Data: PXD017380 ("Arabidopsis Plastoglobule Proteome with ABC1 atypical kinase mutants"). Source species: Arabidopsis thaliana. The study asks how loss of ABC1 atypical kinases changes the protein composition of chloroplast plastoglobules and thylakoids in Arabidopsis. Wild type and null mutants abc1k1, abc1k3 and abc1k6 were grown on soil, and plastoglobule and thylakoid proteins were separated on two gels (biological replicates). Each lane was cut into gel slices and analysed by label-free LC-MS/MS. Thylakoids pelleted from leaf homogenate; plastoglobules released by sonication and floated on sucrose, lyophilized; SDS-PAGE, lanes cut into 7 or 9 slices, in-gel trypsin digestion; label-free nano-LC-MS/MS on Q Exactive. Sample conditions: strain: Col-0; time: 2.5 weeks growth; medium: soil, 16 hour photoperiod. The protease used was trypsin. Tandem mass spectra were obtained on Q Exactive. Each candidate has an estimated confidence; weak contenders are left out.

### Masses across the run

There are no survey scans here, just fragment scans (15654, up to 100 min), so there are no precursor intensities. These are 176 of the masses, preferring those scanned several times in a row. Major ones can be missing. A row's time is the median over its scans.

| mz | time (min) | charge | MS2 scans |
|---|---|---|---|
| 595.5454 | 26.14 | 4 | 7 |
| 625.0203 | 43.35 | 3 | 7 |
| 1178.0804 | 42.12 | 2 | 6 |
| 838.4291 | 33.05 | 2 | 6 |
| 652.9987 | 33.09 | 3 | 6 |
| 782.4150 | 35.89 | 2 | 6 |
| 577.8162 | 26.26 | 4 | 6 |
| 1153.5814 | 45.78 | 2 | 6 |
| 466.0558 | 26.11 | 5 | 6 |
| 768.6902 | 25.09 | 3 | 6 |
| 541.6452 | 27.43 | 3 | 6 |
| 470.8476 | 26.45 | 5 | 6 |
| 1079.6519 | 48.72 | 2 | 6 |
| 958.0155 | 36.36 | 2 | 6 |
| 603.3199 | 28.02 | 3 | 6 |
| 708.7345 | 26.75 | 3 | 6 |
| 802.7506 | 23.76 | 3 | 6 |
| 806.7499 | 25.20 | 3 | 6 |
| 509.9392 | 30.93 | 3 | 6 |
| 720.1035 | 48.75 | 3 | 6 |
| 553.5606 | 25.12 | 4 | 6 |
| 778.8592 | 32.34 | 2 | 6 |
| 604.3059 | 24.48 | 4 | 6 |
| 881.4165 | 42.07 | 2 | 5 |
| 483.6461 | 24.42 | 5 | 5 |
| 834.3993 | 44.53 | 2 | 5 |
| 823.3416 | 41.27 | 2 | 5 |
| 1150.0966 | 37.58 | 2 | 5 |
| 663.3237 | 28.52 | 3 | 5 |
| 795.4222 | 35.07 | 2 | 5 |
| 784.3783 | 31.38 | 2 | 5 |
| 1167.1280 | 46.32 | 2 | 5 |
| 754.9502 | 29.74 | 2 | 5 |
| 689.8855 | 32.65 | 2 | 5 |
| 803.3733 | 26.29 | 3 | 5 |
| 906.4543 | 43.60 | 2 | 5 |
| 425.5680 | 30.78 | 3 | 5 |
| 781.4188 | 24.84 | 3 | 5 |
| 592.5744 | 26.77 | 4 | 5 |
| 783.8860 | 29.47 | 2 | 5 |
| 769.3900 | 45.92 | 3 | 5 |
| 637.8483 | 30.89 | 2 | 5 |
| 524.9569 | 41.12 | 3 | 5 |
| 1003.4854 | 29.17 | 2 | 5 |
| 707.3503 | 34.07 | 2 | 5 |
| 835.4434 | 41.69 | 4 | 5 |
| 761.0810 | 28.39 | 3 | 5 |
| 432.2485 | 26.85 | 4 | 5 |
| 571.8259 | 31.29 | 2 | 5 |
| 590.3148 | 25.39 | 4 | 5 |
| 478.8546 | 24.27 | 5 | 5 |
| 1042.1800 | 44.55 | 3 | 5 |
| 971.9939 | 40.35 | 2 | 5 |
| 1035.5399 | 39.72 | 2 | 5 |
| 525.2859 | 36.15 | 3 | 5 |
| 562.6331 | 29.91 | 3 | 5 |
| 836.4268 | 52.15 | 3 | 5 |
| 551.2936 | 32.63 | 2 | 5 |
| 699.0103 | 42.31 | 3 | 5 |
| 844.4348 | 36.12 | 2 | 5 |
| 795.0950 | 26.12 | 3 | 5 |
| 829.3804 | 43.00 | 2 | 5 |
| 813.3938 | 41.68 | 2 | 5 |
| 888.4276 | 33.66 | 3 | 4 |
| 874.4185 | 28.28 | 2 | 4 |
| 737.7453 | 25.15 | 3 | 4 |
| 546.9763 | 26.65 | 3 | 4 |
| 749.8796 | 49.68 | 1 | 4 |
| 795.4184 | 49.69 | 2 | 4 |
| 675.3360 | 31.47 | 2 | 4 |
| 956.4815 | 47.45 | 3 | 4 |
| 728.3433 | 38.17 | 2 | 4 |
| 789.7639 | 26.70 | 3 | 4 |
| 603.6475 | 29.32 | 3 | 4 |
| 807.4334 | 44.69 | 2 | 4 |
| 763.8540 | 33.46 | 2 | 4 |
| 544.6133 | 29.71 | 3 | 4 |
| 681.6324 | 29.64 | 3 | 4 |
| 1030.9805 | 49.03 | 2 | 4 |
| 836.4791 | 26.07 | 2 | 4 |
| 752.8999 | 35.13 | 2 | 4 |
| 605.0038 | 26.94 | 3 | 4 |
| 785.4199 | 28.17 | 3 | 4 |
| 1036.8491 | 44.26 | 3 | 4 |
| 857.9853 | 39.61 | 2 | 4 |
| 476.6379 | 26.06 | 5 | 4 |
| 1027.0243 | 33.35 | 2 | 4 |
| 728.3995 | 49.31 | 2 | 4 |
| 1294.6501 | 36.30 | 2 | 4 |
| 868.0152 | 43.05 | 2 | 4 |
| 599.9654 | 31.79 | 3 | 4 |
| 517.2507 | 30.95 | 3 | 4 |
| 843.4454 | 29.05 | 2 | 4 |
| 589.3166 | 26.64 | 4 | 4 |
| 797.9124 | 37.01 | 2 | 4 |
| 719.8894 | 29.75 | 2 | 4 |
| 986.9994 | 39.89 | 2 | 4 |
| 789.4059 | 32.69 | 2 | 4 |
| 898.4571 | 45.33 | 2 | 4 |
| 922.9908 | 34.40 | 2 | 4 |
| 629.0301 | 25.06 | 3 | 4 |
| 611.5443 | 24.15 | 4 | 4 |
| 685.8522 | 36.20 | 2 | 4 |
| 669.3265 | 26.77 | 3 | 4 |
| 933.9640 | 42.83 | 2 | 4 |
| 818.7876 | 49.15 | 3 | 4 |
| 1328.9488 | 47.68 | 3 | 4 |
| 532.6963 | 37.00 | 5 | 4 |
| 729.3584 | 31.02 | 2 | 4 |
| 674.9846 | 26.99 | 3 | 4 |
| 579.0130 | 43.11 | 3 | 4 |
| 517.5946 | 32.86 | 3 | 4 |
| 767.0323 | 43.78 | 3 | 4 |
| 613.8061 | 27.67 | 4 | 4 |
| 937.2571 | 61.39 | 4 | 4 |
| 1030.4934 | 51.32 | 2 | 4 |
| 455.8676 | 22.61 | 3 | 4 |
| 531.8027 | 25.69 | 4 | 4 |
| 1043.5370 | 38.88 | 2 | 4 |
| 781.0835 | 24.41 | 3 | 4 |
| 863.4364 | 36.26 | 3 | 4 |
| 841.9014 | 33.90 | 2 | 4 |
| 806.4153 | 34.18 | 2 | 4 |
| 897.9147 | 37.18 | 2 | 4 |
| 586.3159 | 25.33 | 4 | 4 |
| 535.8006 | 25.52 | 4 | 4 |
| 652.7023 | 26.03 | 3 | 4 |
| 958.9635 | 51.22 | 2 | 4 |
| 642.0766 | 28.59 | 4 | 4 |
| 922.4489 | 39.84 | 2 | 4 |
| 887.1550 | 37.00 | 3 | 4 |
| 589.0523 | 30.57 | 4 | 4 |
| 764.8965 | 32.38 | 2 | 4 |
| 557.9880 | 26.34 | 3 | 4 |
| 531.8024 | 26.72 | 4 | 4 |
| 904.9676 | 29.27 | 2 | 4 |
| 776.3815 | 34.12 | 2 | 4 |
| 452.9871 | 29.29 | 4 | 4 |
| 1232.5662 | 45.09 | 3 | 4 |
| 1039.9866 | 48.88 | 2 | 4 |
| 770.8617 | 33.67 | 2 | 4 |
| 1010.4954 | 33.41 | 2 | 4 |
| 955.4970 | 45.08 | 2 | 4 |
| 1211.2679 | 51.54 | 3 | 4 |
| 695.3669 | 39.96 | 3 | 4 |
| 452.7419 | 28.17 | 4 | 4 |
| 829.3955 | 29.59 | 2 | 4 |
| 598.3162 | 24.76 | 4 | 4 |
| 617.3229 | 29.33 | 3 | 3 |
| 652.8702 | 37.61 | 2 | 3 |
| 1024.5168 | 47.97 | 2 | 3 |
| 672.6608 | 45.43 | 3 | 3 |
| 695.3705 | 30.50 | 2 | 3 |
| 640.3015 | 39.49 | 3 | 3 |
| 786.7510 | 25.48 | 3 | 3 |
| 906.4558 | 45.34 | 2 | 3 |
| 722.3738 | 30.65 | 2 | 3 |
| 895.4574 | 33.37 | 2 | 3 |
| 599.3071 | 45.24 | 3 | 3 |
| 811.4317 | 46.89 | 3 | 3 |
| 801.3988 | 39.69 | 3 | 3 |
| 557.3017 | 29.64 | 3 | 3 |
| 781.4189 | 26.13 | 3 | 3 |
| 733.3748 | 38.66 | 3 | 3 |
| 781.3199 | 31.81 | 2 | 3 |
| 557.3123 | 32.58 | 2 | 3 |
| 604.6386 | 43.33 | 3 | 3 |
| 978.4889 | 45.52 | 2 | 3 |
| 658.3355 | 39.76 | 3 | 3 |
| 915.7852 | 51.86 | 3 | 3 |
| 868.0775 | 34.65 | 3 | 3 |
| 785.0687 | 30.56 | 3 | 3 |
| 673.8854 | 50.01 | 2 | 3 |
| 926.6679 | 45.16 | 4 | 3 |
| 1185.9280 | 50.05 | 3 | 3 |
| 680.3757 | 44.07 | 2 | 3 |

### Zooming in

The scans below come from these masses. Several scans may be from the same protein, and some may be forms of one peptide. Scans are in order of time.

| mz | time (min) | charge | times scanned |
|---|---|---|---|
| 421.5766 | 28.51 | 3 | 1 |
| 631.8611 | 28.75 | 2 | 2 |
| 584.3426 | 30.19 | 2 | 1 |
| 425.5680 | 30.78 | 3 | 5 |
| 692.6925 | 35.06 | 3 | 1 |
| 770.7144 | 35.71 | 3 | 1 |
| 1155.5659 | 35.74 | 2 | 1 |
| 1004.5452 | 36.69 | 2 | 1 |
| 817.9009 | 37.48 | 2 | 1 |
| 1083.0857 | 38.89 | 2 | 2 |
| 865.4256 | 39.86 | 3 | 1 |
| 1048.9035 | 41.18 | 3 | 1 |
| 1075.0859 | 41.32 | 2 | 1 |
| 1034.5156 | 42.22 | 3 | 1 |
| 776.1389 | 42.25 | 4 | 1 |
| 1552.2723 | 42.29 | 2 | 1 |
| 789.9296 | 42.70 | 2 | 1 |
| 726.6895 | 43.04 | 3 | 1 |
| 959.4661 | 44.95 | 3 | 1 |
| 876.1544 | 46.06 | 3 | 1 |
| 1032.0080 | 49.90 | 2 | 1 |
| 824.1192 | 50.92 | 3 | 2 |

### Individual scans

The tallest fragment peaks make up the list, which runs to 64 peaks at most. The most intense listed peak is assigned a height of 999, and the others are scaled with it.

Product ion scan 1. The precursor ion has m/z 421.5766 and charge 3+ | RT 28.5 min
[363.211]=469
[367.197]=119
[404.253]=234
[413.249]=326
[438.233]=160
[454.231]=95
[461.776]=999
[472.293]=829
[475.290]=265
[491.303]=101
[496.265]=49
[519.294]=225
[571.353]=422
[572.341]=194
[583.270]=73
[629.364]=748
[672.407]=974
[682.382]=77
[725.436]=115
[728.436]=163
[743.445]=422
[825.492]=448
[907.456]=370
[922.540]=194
Fragment ions:
y4 404.253
y5 +A 475.290
y6 +P 572.341
y7 +G 629.364
y8 +V 728.436
y9 +P 825.492
y9++ 413.249
y10 +P 922.540
y10++ 461.776
b5 438.233
TPAP internal 367.197
PAPPVG internal 519.294
Sequences that fit:
1. ATPAPPVGPALGSK (confidence 99%)
From: Large ribosomal subunit protein uL11c (RPL11, Q9MAP3)

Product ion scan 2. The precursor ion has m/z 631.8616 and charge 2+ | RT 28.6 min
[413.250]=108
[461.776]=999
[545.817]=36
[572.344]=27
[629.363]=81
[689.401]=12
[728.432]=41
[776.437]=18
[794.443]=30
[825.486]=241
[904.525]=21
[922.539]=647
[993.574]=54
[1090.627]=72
Same neutral mass as scan 1, at another charge and at about the same time. The peaks in common include that scan's y6, y7, y8, y9, y9++, y10 and y10++.
Fragment ions:
y6 572.344
y7 +G 629.363
y8 +V 728.432
y9 +P 825.486
y9++ 413.250
y10 +P 922.539
y10++ 461.776
y11 +A 993.574
y12 +P 1090.627
y12++ 545.817
y10-H2O 904.525
Sequences that fit:
1. ATPAPPVGPALGSK (confidence 99%)
From: Large ribosomal subunit protein uL11c (RPL11, Q9MAP3)

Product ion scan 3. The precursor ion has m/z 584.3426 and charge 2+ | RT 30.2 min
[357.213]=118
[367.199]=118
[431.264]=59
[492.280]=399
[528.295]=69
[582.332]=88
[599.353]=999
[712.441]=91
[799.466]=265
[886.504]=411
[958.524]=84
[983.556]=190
Fragment ions:
y4 431.264
y6 +PA 599.353
y7 +I 712.441
y8 +S 799.466
y9 +S 886.504
y10 +P 983.556
y10++ 492.280
y6-NH3 582.332
Sequences that fit:
1. LAPSSIPAINGK (confidence 99%)
From: Photosystem I subunit O (PSAO, Q949Q5)

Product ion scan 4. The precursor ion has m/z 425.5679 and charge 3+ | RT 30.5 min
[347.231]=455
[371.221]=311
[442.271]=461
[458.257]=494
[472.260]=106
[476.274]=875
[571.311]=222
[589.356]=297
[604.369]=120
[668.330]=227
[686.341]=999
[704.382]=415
Fragment ions:
y3 +SLK 347.231
y4 +E 476.274
y5 +I 589.356
y6 +D 704.382
b4 442.271
b5 +E 571.311
b6 +D 686.341
y4-H2O 458.257
b6-H2O 668.330
Sequences that fit:
1. KELAEDIESLK (confidence 99%)
From: Protein CURVATURE THYLAKOID 1A, chloroplastic (CURT1A, O04616)

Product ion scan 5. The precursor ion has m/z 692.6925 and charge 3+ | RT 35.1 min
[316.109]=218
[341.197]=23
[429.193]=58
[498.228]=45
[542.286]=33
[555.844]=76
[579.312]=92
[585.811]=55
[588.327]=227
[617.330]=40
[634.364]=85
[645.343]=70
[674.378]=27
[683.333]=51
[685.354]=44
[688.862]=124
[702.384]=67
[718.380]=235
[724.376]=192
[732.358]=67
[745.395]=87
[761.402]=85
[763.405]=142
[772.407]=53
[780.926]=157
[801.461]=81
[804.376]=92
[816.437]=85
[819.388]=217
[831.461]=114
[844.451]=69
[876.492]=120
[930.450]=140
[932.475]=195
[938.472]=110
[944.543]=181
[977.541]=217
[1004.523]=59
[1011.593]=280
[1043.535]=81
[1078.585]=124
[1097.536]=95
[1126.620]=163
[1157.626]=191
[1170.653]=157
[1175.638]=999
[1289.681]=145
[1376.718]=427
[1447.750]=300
Fragment ions:
y5 634.364
y6 +E 763.405
y7 +L 876.492
y8 +T 977.541
y9 +T 1078.585
y10 +P 1175.638
y10++ 588.327
y11 +N 1289.681
y11++ 645.343
y12 +S 1376.718
y12++ 688.862
y13 +A 1447.750
y13++ 724.376
y14++ +L 780.926
y15++ +A 816.437
y17++ +DE 938.472
y5-NH3 617.330
y6-H2O 745.395
y10-H2O 1157.626
y10-H2O++ 579.312
y14-NH3++ 772.407
b5-H2O 498.228
PTTLE internal 542.286
Sequences that fit:
1. SLDEALASNPTTLEFDKPK (confidence 99%)
From: Protein YCF54, chloroplastic (YCF54, Q9LVM3)

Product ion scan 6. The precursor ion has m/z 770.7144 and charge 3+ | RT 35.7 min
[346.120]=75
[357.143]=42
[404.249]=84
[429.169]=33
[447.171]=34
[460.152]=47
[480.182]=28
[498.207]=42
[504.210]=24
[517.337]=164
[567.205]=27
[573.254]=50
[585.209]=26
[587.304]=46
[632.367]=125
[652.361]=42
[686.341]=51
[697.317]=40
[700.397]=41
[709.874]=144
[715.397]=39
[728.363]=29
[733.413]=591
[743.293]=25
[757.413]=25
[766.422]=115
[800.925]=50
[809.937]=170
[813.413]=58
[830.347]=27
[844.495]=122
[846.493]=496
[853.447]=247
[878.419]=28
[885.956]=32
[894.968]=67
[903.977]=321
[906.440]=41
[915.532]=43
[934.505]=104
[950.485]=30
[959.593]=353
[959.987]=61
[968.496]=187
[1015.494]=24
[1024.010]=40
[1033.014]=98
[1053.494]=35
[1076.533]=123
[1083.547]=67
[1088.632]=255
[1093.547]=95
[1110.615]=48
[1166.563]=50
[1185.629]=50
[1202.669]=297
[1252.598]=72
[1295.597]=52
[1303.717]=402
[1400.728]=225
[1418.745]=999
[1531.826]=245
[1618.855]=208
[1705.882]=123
Fragment ions:
y3 +KEK 404.249
y4 +L 517.337
y5 +D 632.367
y6 +T 733.413
y7 +I 846.493
y8 +L 959.593
y9 +E 1088.632
y10 +N 1202.669
y11 +T 1303.717
y11++ 652.361
y12 +D 1418.745
y12++ 709.874
y13 +I 1531.826
y13++ 766.422
y14 +S 1618.855
y14++ 809.937
y15 +S 1705.882
y15++ 853.447
y16++ +T 903.977
y17++ +E 968.496
y18++ +E 1033.014
y19++ +S 1076.533
y6-H2O 715.397
y10-NH3 1185.629
y12-H2O 1400.728
y13-H2O++ 757.413
y14-H2O++ 800.925
y16-H2O++ 894.968
y17-NH3++ 959.987
y18-H2O++ 1024.010
b4-H2O 357.143
SEET internal 447.171
Sequences that fit:
1. ASSEETSSIDTNELITDLKEK (confidence 99%)
From: Protein CURVATURE THYLAKOID 1A, chloroplastic (CURT1A, O04616)

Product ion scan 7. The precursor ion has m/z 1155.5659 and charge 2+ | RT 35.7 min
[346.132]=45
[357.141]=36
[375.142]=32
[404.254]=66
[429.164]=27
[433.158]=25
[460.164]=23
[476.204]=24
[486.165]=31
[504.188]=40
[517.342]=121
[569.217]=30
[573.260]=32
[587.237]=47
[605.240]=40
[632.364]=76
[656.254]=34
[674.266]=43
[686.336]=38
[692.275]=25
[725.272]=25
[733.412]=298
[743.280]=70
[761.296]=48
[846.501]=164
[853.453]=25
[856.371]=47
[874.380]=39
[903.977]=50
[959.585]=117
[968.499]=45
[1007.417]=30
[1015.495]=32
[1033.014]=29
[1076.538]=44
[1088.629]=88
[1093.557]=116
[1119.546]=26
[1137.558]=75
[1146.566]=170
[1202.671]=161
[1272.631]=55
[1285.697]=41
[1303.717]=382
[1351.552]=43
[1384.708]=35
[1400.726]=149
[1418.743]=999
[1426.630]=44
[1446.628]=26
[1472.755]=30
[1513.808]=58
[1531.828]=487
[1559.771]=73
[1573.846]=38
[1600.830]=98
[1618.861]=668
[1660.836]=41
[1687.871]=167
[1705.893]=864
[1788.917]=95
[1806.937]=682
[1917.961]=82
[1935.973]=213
Same neutral mass as scan 6, in a different charge state and at about the same time. Recurring here: scan 6's y13, y14, y15, y15++, y16++, y17++, y18++ and y19++.
Fragment ions:
y3 +KEK 404.254
y4 +L 517.342
y5 +D 632.364
y6 +T 733.412
y7 +I 846.501
y8 +L 959.585
y9 +E 1088.629
y10 +N 1202.671
y11 +T 1303.717
y12 +D 1418.743
y13 +I 1531.828
y14 +S 1618.861
y15 +S 1705.893
y15++ 853.453
y16 +T 1806.937
y16++ 903.977
y17 +E 1935.973
y17++ 968.499
y18++ +E 1033.014
y19++ +S 1076.538
b5 504.188
b6 +T 605.240
b7 +S 692.275
b10 +SID 1007.417
b13 +TNE 1351.552
y11-H2O 1285.697
y12-H2O 1400.726
y13-H2O 1513.808
y14-H2O 1600.830
y15-H2O 1687.871
y16-H2O 1788.917
y17-H2O 1917.961
b4-H2O 357.141
b6-H2O 587.237
b7-H2O 674.266
b8-H2O 761.296
b9-H2O 874.380
b14-H2O 1446.628
a5 476.204
precursor-H2O++ 1146.566
SSEE internal 433.158
Sequences that fit:
1. ASSEETSSIDTNELITDLKEK (confidence 99%)
From: Protein CURVATURE THYLAKOID 1A, chloroplastic (CURT1A, O04616)

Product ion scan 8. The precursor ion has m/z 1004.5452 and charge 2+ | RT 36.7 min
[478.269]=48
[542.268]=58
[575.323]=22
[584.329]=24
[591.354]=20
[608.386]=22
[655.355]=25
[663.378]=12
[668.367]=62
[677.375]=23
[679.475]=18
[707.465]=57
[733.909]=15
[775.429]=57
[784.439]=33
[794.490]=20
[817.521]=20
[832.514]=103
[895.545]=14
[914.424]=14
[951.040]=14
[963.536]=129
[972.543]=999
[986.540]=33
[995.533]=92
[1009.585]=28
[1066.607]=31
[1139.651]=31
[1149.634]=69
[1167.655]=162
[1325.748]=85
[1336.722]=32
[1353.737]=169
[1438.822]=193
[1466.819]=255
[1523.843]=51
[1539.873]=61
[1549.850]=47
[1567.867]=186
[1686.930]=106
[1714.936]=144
Fragment ions:
y4 542.268
y5 +I 655.355
b6 608.386
b7 +V 707.465
b8 +S 794.490
b9 +T 895.545
b10 +N 1009.585
b11 +G 1066.607
b12 +T 1167.655
b12++ 584.329
b13 +W 1353.737
b13++ 677.375
b14 +I 1466.819
b14++ 733.909
b15 +T 1567.867
b15++ 784.439
b16 +F 1714.936
y4-CH4SO 478.269
y5-CH4SO 591.354
b12-H2O 1149.634
b12-H2O++ 575.323
b13-NH3 1336.722
b13-H2O++ 668.367
b15-H2O 1549.850
b15-H2O++ 775.429
a13 1325.748
a14 1438.822
a15 1539.873
precursor-CH4SO++ 972.543
precursor-H2O++ 995.533
Sequences that fit:
1. RPAVALVSTNGTWITFM(+15.99)K (confidence 99%)
From: Protein YCF54, chloroplastic (YCF54, Q9LVM3)

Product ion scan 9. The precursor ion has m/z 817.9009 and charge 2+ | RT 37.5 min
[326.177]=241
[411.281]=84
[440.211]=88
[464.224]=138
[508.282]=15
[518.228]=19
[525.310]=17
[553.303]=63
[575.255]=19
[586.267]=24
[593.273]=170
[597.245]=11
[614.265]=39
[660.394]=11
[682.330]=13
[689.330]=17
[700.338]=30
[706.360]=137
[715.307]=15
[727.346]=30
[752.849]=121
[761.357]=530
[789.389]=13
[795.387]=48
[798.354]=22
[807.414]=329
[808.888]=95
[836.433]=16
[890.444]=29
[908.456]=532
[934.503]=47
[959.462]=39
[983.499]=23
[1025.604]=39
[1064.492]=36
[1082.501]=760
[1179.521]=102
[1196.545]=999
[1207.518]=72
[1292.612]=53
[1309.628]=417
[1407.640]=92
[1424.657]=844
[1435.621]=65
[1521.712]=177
Fragment ions:
y5 593.273
y6 +I 706.360
y7 +T 807.414
y8 +T 908.456
y9 +C(+71.04) 1082.501
y10 +N 1196.545
y11 +L 1309.628
y12 +D 1424.657
y13 +P 1521.712
y13++ 761.357
b3 +LPD 326.177
b5 +LN 553.303
b6 +C(+71.04) 727.346
y6-NH3 689.330
y7-H2O 789.389
y8-H2O 890.444
y9-H2O 1064.492
y10-NH3 1179.521
y11-NH3 1292.612
y12-NH3 1407.640
y13-NH3++ 752.849
precursor-H2O++ 808.888
PDLNC(+71.04) internal 614.265
PDLNC(+71.04)T internal 715.307
Sequences that fit:
1. LPDLNC(+71.04)TTIESAMR (confidence 90%)
From: Large ribosomal subunit protein uL11c (RPL11, Q9MAP3)

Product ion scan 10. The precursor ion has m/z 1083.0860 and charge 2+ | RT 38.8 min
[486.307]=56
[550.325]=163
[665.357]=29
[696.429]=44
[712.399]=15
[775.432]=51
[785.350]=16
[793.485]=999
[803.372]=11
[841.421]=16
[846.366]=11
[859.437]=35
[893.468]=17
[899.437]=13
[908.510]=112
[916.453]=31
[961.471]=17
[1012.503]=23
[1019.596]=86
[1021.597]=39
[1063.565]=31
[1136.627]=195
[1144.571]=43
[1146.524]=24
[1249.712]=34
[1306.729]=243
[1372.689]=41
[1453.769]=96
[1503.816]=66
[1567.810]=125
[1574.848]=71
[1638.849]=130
Fragment ions:
y6 696.429
y7 +P 793.485
y8 +D 908.510
y9 +I 1021.597
y10 +D 1136.627
y11 +I 1249.712
y12 +G 1306.729
y13 +M(+15.99) 1453.769
y14 +N 1567.810
y15 +A 1638.849
b8 712.399
b9 +M(+15.99) 859.437
b10 +G 916.453
b12 +ID 1144.571
b14 +ID 1372.689
y14-CH4SO 1503.816
y15-CH4SO 1574.848
b9-H2O 841.421
b10-NH3 899.437
PPILE internal 550.325
Sequences that fit:
1. IIAGTAANM(+15.99)GIDIDPPILEPK (confidence 99%)
From: Large ribosomal subunit protein uL11c (RPL11, Q9MAP3)

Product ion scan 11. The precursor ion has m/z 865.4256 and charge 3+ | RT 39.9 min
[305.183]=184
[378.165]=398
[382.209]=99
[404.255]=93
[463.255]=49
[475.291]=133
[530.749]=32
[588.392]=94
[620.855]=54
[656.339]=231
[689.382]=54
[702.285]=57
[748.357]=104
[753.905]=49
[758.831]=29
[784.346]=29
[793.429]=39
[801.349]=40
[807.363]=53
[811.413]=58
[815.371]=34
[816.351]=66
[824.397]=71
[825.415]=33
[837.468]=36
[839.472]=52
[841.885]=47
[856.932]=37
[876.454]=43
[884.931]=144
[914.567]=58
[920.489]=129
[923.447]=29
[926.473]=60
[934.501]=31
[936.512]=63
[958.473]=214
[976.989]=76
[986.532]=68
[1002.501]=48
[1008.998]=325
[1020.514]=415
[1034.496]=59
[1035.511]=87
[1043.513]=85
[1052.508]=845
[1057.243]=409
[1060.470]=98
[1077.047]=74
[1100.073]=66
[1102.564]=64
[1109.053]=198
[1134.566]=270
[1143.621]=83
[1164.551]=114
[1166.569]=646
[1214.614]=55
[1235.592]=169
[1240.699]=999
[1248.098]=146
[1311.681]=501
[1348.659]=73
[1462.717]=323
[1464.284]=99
Fragment ions:
y3 +TGK 305.183
y4 +V 404.255
y5 +A 475.291
y9 914.567
y12 +GGD 1143.621
y13 +P 1240.699
y13++ 620.855
y14++ +H 689.382
y15++ +E 753.905
y16++ +D 811.413
y17++ +M(+15.99) 884.931
y18++ +F 958.473
y19++ +T 1008.998
y20++ +S 1052.508
y21++ +I 1109.053
y22++ +D 1166.569
y23++ +Y 1248.098
b3 +VYD 378.165
b19++ 1060.470
y18-CH4SO++ 926.473
y19-CH4SO++ 976.989
y20-CH4SO++ 1020.514
y20-H2O++ 1043.513
y21-CH4SO++ 1077.047
y22-CH4SO++ 1134.566
Sequences that fit:
1. VYDISTFM(+15.99)DEHPGGDNVLLAVTGK (confidence 99%)
From: Cytochrome B5 isoform C (CYTB5-C, Q9ZNV4)

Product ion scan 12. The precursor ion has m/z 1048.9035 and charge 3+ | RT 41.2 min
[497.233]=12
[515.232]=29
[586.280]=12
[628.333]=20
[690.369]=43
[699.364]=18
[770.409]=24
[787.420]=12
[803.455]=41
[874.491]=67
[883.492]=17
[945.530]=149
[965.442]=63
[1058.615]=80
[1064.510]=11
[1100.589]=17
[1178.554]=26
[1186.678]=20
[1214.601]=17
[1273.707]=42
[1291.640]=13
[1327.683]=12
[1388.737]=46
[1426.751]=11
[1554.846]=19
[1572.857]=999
Fragment ions: none
Sequences that fit: no confident match

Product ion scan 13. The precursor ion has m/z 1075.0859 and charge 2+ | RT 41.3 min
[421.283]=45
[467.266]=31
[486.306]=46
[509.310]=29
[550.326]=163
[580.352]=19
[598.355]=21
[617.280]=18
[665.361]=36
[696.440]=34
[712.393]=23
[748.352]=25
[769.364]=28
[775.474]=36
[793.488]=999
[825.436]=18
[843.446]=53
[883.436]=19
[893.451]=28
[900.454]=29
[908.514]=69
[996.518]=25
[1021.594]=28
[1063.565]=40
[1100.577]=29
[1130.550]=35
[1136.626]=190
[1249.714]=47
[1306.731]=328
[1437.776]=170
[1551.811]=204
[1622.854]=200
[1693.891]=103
Against scan 10, this peptide measures about 16.00 Da lighter. Recurring here: scan 10's b8, y6, y7, y8, y9, y10, y11 and y12. Shifted by that mass: scan 10's b9 to 843.446, b10 to 900.454, y13 to 1437.776, y14 to 1551.811, y15 to 1622.854.
Fragment ions:
y6 696.440
y7 +P 793.488
y8 +D 908.514
y9 +I 1021.594
y10 +D 1136.626
y11 +I 1249.714
y12 +G 1306.731
y13 +M 1437.776
y14 +N 1551.811
y15 +A 1622.854
y16 +A 1693.891
b7 598.355
b8 +N 712.393
b9 +M 843.446
b10 +G 900.454
y7-H2O 775.474
b6-H2O 509.310
b7-H2O 580.352
b9-H2O 825.436
b10-NH3 883.436
b11-NH3 996.518
PPIL internal 421.283
PPILE internal 550.326
Sequences that fit:
1. IIAGTAANMGIDIDPPILEPK (confidence 99%)
From: Large ribosomal subunit protein uL11c (RPL11, Q9MAP3)

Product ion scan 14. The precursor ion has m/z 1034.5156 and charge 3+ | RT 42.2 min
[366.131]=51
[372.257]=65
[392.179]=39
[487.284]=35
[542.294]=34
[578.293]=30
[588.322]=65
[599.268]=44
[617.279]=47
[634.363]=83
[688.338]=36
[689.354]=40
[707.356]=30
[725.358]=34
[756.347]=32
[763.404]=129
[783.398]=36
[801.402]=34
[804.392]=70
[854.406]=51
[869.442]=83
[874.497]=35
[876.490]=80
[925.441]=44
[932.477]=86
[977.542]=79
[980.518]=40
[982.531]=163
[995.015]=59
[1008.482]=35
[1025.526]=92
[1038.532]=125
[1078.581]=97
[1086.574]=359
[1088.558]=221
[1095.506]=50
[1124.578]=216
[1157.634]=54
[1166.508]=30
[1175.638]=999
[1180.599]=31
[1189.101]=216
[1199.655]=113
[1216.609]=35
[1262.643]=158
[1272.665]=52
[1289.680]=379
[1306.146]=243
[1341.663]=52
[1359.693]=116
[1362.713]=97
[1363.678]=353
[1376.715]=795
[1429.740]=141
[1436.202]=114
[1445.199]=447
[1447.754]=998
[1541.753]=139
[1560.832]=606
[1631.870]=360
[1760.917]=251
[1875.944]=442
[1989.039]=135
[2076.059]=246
Against scan 5, this peptide measures about 1025.47 Da heavier. Shared peaks include scan 5's y7, y8, y9, y10, y10++, y11, y12 and y13.
Fragment ions:
y3 +KPK 372.257
y4 +D 487.284
y5 +F 634.363
y6 +E 763.404
y7 +L 876.490
y8 +T 977.542
y9 +T 1078.581
y10 +P 1175.638
y10++ 588.322
y11 +N 1289.680
y12 +S 1376.715
y13 +A 1447.754
y14 +L 1560.832
y15 +A 1631.870
y16 +E 1760.917
y17 +D 1875.944
y18 +L 1989.039
y18++ 995.015
y19 +S 2076.059
y19++ 1038.532
y21++ +AT 1124.578
y22++ +E 1189.101
y23++ +F 1262.643
y24++ +S 1306.146
y25++ +D 1363.678
y26++ +Y 1445.199
b5 578.293
b6 +F 725.358
b7 +E 854.406
b8 +A 925.441
y10-H2O 1157.634
y11-NH3 1272.665
y12-NH3 1359.693
y13-H2O 1429.740
y22-NH3++ 1180.599
y26-H2O++ 1436.202
b6-H2O 707.356
b9-H2O 1008.482
b10-H2O 1095.506
YDS internal 366.131
PTTLEF internal 689.354
Sequences that fit:
1. VLYDSFEATSLDEALASNPTTLEFDKPK (confidence 99%)
From: Protein YCF54, chloroplastic (YCF54, Q9LVM3)
Further peaks fit a co-eluting peptide: KFETLSYLPDLSDVELAK, charge 2, m/z 1034.55; its peaks: b7 869.442, y8 874.497, b8 982.531, y10 1086.574, y11 1199.655

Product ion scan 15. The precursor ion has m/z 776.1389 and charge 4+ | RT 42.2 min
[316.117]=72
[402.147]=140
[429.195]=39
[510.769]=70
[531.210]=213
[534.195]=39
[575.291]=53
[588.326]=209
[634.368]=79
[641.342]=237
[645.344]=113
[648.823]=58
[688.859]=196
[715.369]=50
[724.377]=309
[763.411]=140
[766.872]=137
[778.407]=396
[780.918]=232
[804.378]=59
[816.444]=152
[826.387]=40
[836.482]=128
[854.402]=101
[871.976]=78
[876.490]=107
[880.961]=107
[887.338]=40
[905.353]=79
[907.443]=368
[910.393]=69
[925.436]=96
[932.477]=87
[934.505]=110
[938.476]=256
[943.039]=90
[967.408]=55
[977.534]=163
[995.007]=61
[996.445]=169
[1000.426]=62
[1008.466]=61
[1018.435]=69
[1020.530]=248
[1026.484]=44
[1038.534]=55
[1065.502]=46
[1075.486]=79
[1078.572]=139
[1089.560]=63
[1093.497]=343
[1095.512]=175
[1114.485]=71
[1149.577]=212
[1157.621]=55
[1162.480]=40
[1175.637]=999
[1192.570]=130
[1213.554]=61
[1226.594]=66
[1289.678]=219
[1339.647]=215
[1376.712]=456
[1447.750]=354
The same neutral mass as scan 14, in a different charge state and at about the same time. The peaks in common include that scan's y9, y10, y10++, y11, y12, y13, y18++ and y19++.
Fragment ions:
y5 634.368
y6 +E 763.411
y7 +L 876.490
y8 +T 977.534
y9 +T 1078.572
y10 +P 1175.637
y10++ 588.326
y11 +N 1289.678
y11++ 645.344
y12 +S 1376.712
y12++ 688.859
y13 +A 1447.750
y13++ 724.377
y14++ +L 780.918
y15++ +A 816.444
y16++ +E 880.961
y17++ +D 938.476
y18++ +L 995.007
y19++ +S 1038.534
b7 854.402
b8 +A 925.436
b9 +T 1026.484
b11 +SL 1226.594
y10-H2O 1157.621
y13-H2O++ 715.369
b9-H2O 1008.466
b10-H2O 1095.512
DEA internal 316.117
Sequences that fit:
1. VLYDSFEATSLDEALASNPTTLEFDKPK (confidence 99%)
From: Protein YCF54, chloroplastic (YCF54, Q9LVM3)

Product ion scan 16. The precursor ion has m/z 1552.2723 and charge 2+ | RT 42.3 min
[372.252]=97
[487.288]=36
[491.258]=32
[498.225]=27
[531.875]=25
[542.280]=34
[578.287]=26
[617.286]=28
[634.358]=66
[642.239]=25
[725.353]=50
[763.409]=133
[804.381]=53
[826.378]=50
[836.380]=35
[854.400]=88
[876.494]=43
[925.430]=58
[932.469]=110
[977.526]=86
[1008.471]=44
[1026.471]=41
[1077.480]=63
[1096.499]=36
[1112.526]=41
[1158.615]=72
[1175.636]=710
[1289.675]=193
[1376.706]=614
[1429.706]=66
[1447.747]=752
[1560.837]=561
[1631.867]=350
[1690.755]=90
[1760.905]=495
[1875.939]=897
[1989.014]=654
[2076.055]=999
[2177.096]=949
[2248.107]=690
Fragment ions:
y4 487.288
y5 +F 634.358
y6 +E 763.409
y7 +L 876.494
y8 +T 977.526
y10 +PT 1175.636
y11 +N 1289.675
y12 +S 1376.706
y13 +A 1447.747
y14 +L 1560.837
y15 +A 1631.867
y16 +E 1760.905
y17 +D 1875.939
y18 +L 1989.014
y19 +S 2076.055
y20 +T 2177.096
y21 +A 2248.107
b4 491.258
b5 +S 578.287
b6 +F 725.353
b7 +E 854.400
b8 +A 925.430
b9 +T 1026.471
b26++ 1429.706
y10-NH3 1158.615
b7-H2O 836.380
b9-H2O 1008.471
PTTLE internal 542.280
Sequences that fit:
1. VLYDSFEATSLDEALASNPTTLEFDKPK picked at isotope +2 (confidence 99%)
From: Protein YCF54, chloroplastic (YCF54, Q9LVM3)

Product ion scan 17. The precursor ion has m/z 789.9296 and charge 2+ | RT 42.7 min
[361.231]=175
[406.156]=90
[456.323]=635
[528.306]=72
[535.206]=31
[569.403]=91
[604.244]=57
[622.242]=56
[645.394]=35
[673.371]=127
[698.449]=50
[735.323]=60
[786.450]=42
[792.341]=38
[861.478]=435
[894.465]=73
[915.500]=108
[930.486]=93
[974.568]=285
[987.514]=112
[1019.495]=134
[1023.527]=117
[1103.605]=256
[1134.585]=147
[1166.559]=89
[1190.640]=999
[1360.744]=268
Fragment ions:
y4 456.323
y5 +I 569.403
y6 +E 698.449
y7 +M(+31.99) 861.478
y8 +I 974.568
y9 +E 1103.605
y10 +S 1190.640
y12 +GL 1360.744
EIM(+31.99)E internal 535.206
Sequences that fit:
1. FAGLSEIM(+31.99)EIPVLK (confidence 90%)
From: Large ribosomal subunit protein bL31c (RPL31, Q9FWS4)

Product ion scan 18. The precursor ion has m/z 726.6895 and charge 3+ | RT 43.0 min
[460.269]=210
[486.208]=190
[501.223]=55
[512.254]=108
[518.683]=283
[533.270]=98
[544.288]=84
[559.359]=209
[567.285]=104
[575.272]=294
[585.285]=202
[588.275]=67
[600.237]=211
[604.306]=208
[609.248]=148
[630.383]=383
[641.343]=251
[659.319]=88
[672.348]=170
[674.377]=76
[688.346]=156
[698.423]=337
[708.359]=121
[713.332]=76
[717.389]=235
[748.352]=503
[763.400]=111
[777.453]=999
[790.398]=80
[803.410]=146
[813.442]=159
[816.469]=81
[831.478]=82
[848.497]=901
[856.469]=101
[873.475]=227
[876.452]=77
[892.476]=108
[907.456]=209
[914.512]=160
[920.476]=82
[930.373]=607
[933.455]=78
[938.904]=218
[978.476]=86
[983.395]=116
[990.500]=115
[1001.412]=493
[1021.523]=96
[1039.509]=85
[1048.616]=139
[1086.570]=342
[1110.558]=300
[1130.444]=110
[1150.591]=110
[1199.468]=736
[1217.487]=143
Fragment ions:
y4 460.269
y6 +AV 630.383
y7 +F 777.453
y8 +A 848.497
y10 +SL 1048.616
b6 585.285
b9 +DDD 930.373
b10 +A 1001.412
b11 +E 1130.444
b12 +S 1217.487
b6-H2O 567.285
b10-H2O 983.395
b12-H2O 1199.468
Sequences that fit:
1. SPTAEVDDDAESLAFAVELAK (confidence 90%)
From: Protein Iojap, chloroplastic (IJ, Q9LDY9)

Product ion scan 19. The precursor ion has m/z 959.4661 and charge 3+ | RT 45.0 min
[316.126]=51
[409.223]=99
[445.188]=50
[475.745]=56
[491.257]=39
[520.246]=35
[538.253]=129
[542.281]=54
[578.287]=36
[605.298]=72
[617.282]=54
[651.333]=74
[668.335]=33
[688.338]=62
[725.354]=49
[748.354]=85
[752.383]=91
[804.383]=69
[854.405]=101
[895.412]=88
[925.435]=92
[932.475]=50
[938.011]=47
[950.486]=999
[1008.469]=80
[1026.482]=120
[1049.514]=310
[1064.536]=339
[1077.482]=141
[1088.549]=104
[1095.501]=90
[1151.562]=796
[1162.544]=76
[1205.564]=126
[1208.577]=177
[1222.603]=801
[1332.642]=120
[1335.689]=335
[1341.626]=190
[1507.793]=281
Compared with scan 14, the neutral mass is about 225.15 Da lighter. Recurring here: scan 14's b5, b6, b7 and b8. Moved by the same mass, divided by the ion's charge: scan 14's y6 to 538.253 (y4 here), y7 to 651.333 (y5 here), y8 to 752.383 (y6 here), y10 to 950.486 (y8 here), y10++ to 475.745 (y8++ here).
Fragment ions:
y4 538.253
y5 +L 651.333
y6 +T 752.383
y8 +PT 950.486
y8++ 475.745
y9 +N 1064.536
y10 +S 1151.562
y11 +A 1222.603
y12 +L 1335.689
y12++ 668.335
b4 491.257
b5 +S 578.287
b6 +F 725.354
b7 +E 854.405
b8 +A 925.435
b9 +T 1026.482
b12 +SLD 1341.626
y4-H2O 520.246
y8-H2O 932.475
y11-NH3 1205.564
b9-H2O 1008.469
b10-H2O 1095.501
b11-H2O 1208.577
PTTLE internal 542.281
Sequences that fit:
1. VLYDSFEATSLDEALASNPTTLEFDK (confidence 99%)
From: Protein YCF54, chloroplastic (YCF54, Q9LVM3)

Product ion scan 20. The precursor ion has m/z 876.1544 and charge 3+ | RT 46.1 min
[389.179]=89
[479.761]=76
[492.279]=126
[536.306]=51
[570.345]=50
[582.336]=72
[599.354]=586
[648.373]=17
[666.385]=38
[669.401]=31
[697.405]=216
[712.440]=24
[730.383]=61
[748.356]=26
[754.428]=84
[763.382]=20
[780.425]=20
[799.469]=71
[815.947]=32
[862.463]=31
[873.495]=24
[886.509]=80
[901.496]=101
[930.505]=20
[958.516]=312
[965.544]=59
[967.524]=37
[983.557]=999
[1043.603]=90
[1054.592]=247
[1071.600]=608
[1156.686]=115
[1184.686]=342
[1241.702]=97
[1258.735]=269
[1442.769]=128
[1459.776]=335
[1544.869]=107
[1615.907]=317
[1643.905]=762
Compared with scan 3, this peptide measures about 1458.77 Da heavier. Recurring here: that scan's y6, y7, y8, y9, y10 and y10++.
Fragment ions:
y6 599.354
y7 +I 712.440
y8 +S 799.469
y9 +S 886.509
y10 +P 983.557
y10++ 492.279
y11 +A 1054.592
y14 +GW(+31.99)L 1442.769
y19++ 965.544
b6 697.405
b7 +G 754.428
b8 +F 901.496
b9 +G 958.516
b9++ 479.761
b10 +L 1071.600
b10++ 536.306
b11 +I 1184.686
b12 +G 1241.702
b13 +W(+31.99) 1459.776
b13++ 730.383
b15 +LA 1643.905
y6-NH3 582.336
b16-NH3++ 862.463
a8 873.495
a10 1043.603
a11 1156.686
a15 1615.907
Sequences that fit:
1. RDLNVVGFGLIGW(+31.99)LAPSSIPAINGK (confidence 90%)
From: Photosystem I subunit O (PSAO, Q949Q5)

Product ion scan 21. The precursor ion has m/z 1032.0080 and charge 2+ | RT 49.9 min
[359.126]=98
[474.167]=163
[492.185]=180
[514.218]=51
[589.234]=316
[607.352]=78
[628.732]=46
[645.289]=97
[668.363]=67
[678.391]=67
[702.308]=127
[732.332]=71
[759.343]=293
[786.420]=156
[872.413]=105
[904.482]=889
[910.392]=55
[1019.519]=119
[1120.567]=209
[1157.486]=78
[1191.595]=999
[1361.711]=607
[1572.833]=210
Fragment ions: none
Sequences that fit: unidentified

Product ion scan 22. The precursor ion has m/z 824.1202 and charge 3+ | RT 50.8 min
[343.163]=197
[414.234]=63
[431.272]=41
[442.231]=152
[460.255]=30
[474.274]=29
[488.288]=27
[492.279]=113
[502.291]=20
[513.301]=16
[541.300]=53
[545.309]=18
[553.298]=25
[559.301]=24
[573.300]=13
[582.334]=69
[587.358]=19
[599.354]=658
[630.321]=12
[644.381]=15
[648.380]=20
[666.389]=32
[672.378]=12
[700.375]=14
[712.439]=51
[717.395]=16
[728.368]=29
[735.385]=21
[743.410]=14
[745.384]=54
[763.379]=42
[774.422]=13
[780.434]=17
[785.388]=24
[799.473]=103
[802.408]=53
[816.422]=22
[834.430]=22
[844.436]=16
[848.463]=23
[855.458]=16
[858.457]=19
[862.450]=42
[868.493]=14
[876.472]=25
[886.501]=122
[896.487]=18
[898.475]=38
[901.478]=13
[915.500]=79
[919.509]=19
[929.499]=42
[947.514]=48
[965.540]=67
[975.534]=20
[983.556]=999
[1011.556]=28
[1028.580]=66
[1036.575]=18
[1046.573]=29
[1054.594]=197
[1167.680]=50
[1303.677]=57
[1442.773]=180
Relative to scan 20, the neutral mass is about 156.10 Da lighter. Shared peaks include scan 20's y7, y8, y9, y10, y10++, y11, y14 and y19++. Moved by the same mass: scan 20's b6 to 541.300 (b5 here), b8 to 745.384 (b7 here), b9 to 802.408 (b8 here), b10 to 915.500 (b9 here), b11 to 1028.580 (b10 here).
Fragment ions:
y6 599.354
y7 +I 712.439
y8 +S 799.473
y9 +S 886.501
y10 +P 983.556
y10++ 492.279
y11 +A 1054.594
y12 +L 1167.680
y14 +GW(+31.99) 1442.773
y19++ 965.540
b3 +DLN 343.163
b4 +V 442.231
b5 +V 541.300
b7 +GF 745.384
b8 +G 802.408
b9 +L 915.500
b10 +I 1028.580
b12 +GW(+31.99) 1303.677
y4-NH3 414.234
y6-NH3 582.334
y9-H2O 868.493
y11-H2O 1036.575
b7-NH3 728.368
b8-NH3 785.388
b9-NH3 898.475
b10-NH3 1011.556
a7 717.395
a8 774.422
PSSIPA internal 553.298
Sequences that fit:
1. DLNVVGFGLIGW(+31.99)LAPSSIPAINGK (confidence 85%)
2. other (confidence 15%)
From: Photosystem I subunit O (PSAO, Q949Q5)

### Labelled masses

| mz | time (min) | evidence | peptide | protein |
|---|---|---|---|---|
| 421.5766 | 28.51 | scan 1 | ATPAPPVGPALGSK | RPL11 |
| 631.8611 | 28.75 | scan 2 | ATPAPPVGPALGSK | RPL11 |
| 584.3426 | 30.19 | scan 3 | LAPSSIPAINGK | PSAO |
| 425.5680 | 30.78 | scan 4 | KELAEDIESLK | CURT1A |
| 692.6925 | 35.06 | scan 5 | SLDEALASNPTTLEFDKPK | YCF54 |
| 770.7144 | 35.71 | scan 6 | ASSEETSSIDTNELITDLKEK | CURT1A |
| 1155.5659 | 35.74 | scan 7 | ASSEETSSIDTNELITDLKEK | CURT1A |
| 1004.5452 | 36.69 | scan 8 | RPAVALVSTNGTWITFM(+15.99)K | YCF54 |
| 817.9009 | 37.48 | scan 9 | LPDLNC(+71.04)TTIESAMR | RPL11 |
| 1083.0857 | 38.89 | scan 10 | IIAGTAANM(+15.99)GIDIDPPILEPK | RPL11 |
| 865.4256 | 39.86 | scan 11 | VYDISTFM(+15.99)DEHPGGDNVLLAVTGK | CYTB5-C |
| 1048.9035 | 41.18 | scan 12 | unlabelled | - |
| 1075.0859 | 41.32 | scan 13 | IIAGTAANMGIDIDPPILEPK | RPL11 |
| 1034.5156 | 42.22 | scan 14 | VLYDSFEATSLDEALASNPTTLEFDKPK | YCF54 |
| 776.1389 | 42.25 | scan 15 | VLYDSFEATSLDEALASNPTTLEFDKPK | YCF54 |
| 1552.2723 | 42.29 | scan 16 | VLYDSFEATSLDEALASNPTTLEFDKPK picked at isotope +2 | YCF54 |
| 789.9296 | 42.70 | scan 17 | FAGLSEIM(+31.99)EIPVLK | RPL31 |
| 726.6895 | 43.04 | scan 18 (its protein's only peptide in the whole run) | SPTAEVDDDAESLAFAVELAK | IJ (rests on one peptide) |
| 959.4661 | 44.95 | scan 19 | VLYDSFEATSLDEALASNPTTLEFDK | YCF54 |
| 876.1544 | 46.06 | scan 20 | RDLNVVGFGLIGW(+31.99)LAPSSIPAINGK | PSAO |
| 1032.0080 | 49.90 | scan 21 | unlabelled | - |
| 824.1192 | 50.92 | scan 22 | DLNVVGFGLIGW(+31.99)LAPSSIPAINGK | PSAO |

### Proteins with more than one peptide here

- Scans 1, 2, 9, 10 and 13: 3 peptides of Large ribosomal subunit protein uL11c (RPL11, Q9MAP3). These scans cover residues 87-100 and 182-216 of its 222 residues.
- Scans 3, 20 and 22: 3 peptides of Photosystem I subunit O (PSAO, Q949Q5). These scans cover residues 59-83 of its 140 residues.
- Scans 4, 6 and 7: 2 peptides of Protein CURVATURE THYLAKOID 1A, chloroplastic (CURT1A, O04616). These scans cover residues 63-83 and 147-157 of its 164 residues.
- Scans 5, 8, 14, 15, 16 and 19: 4 peptides of Protein YCF54, chloroplastic (YCF54, Q9LVM3). These scans cover residues 134-151 and 157-184 of its 211 residues.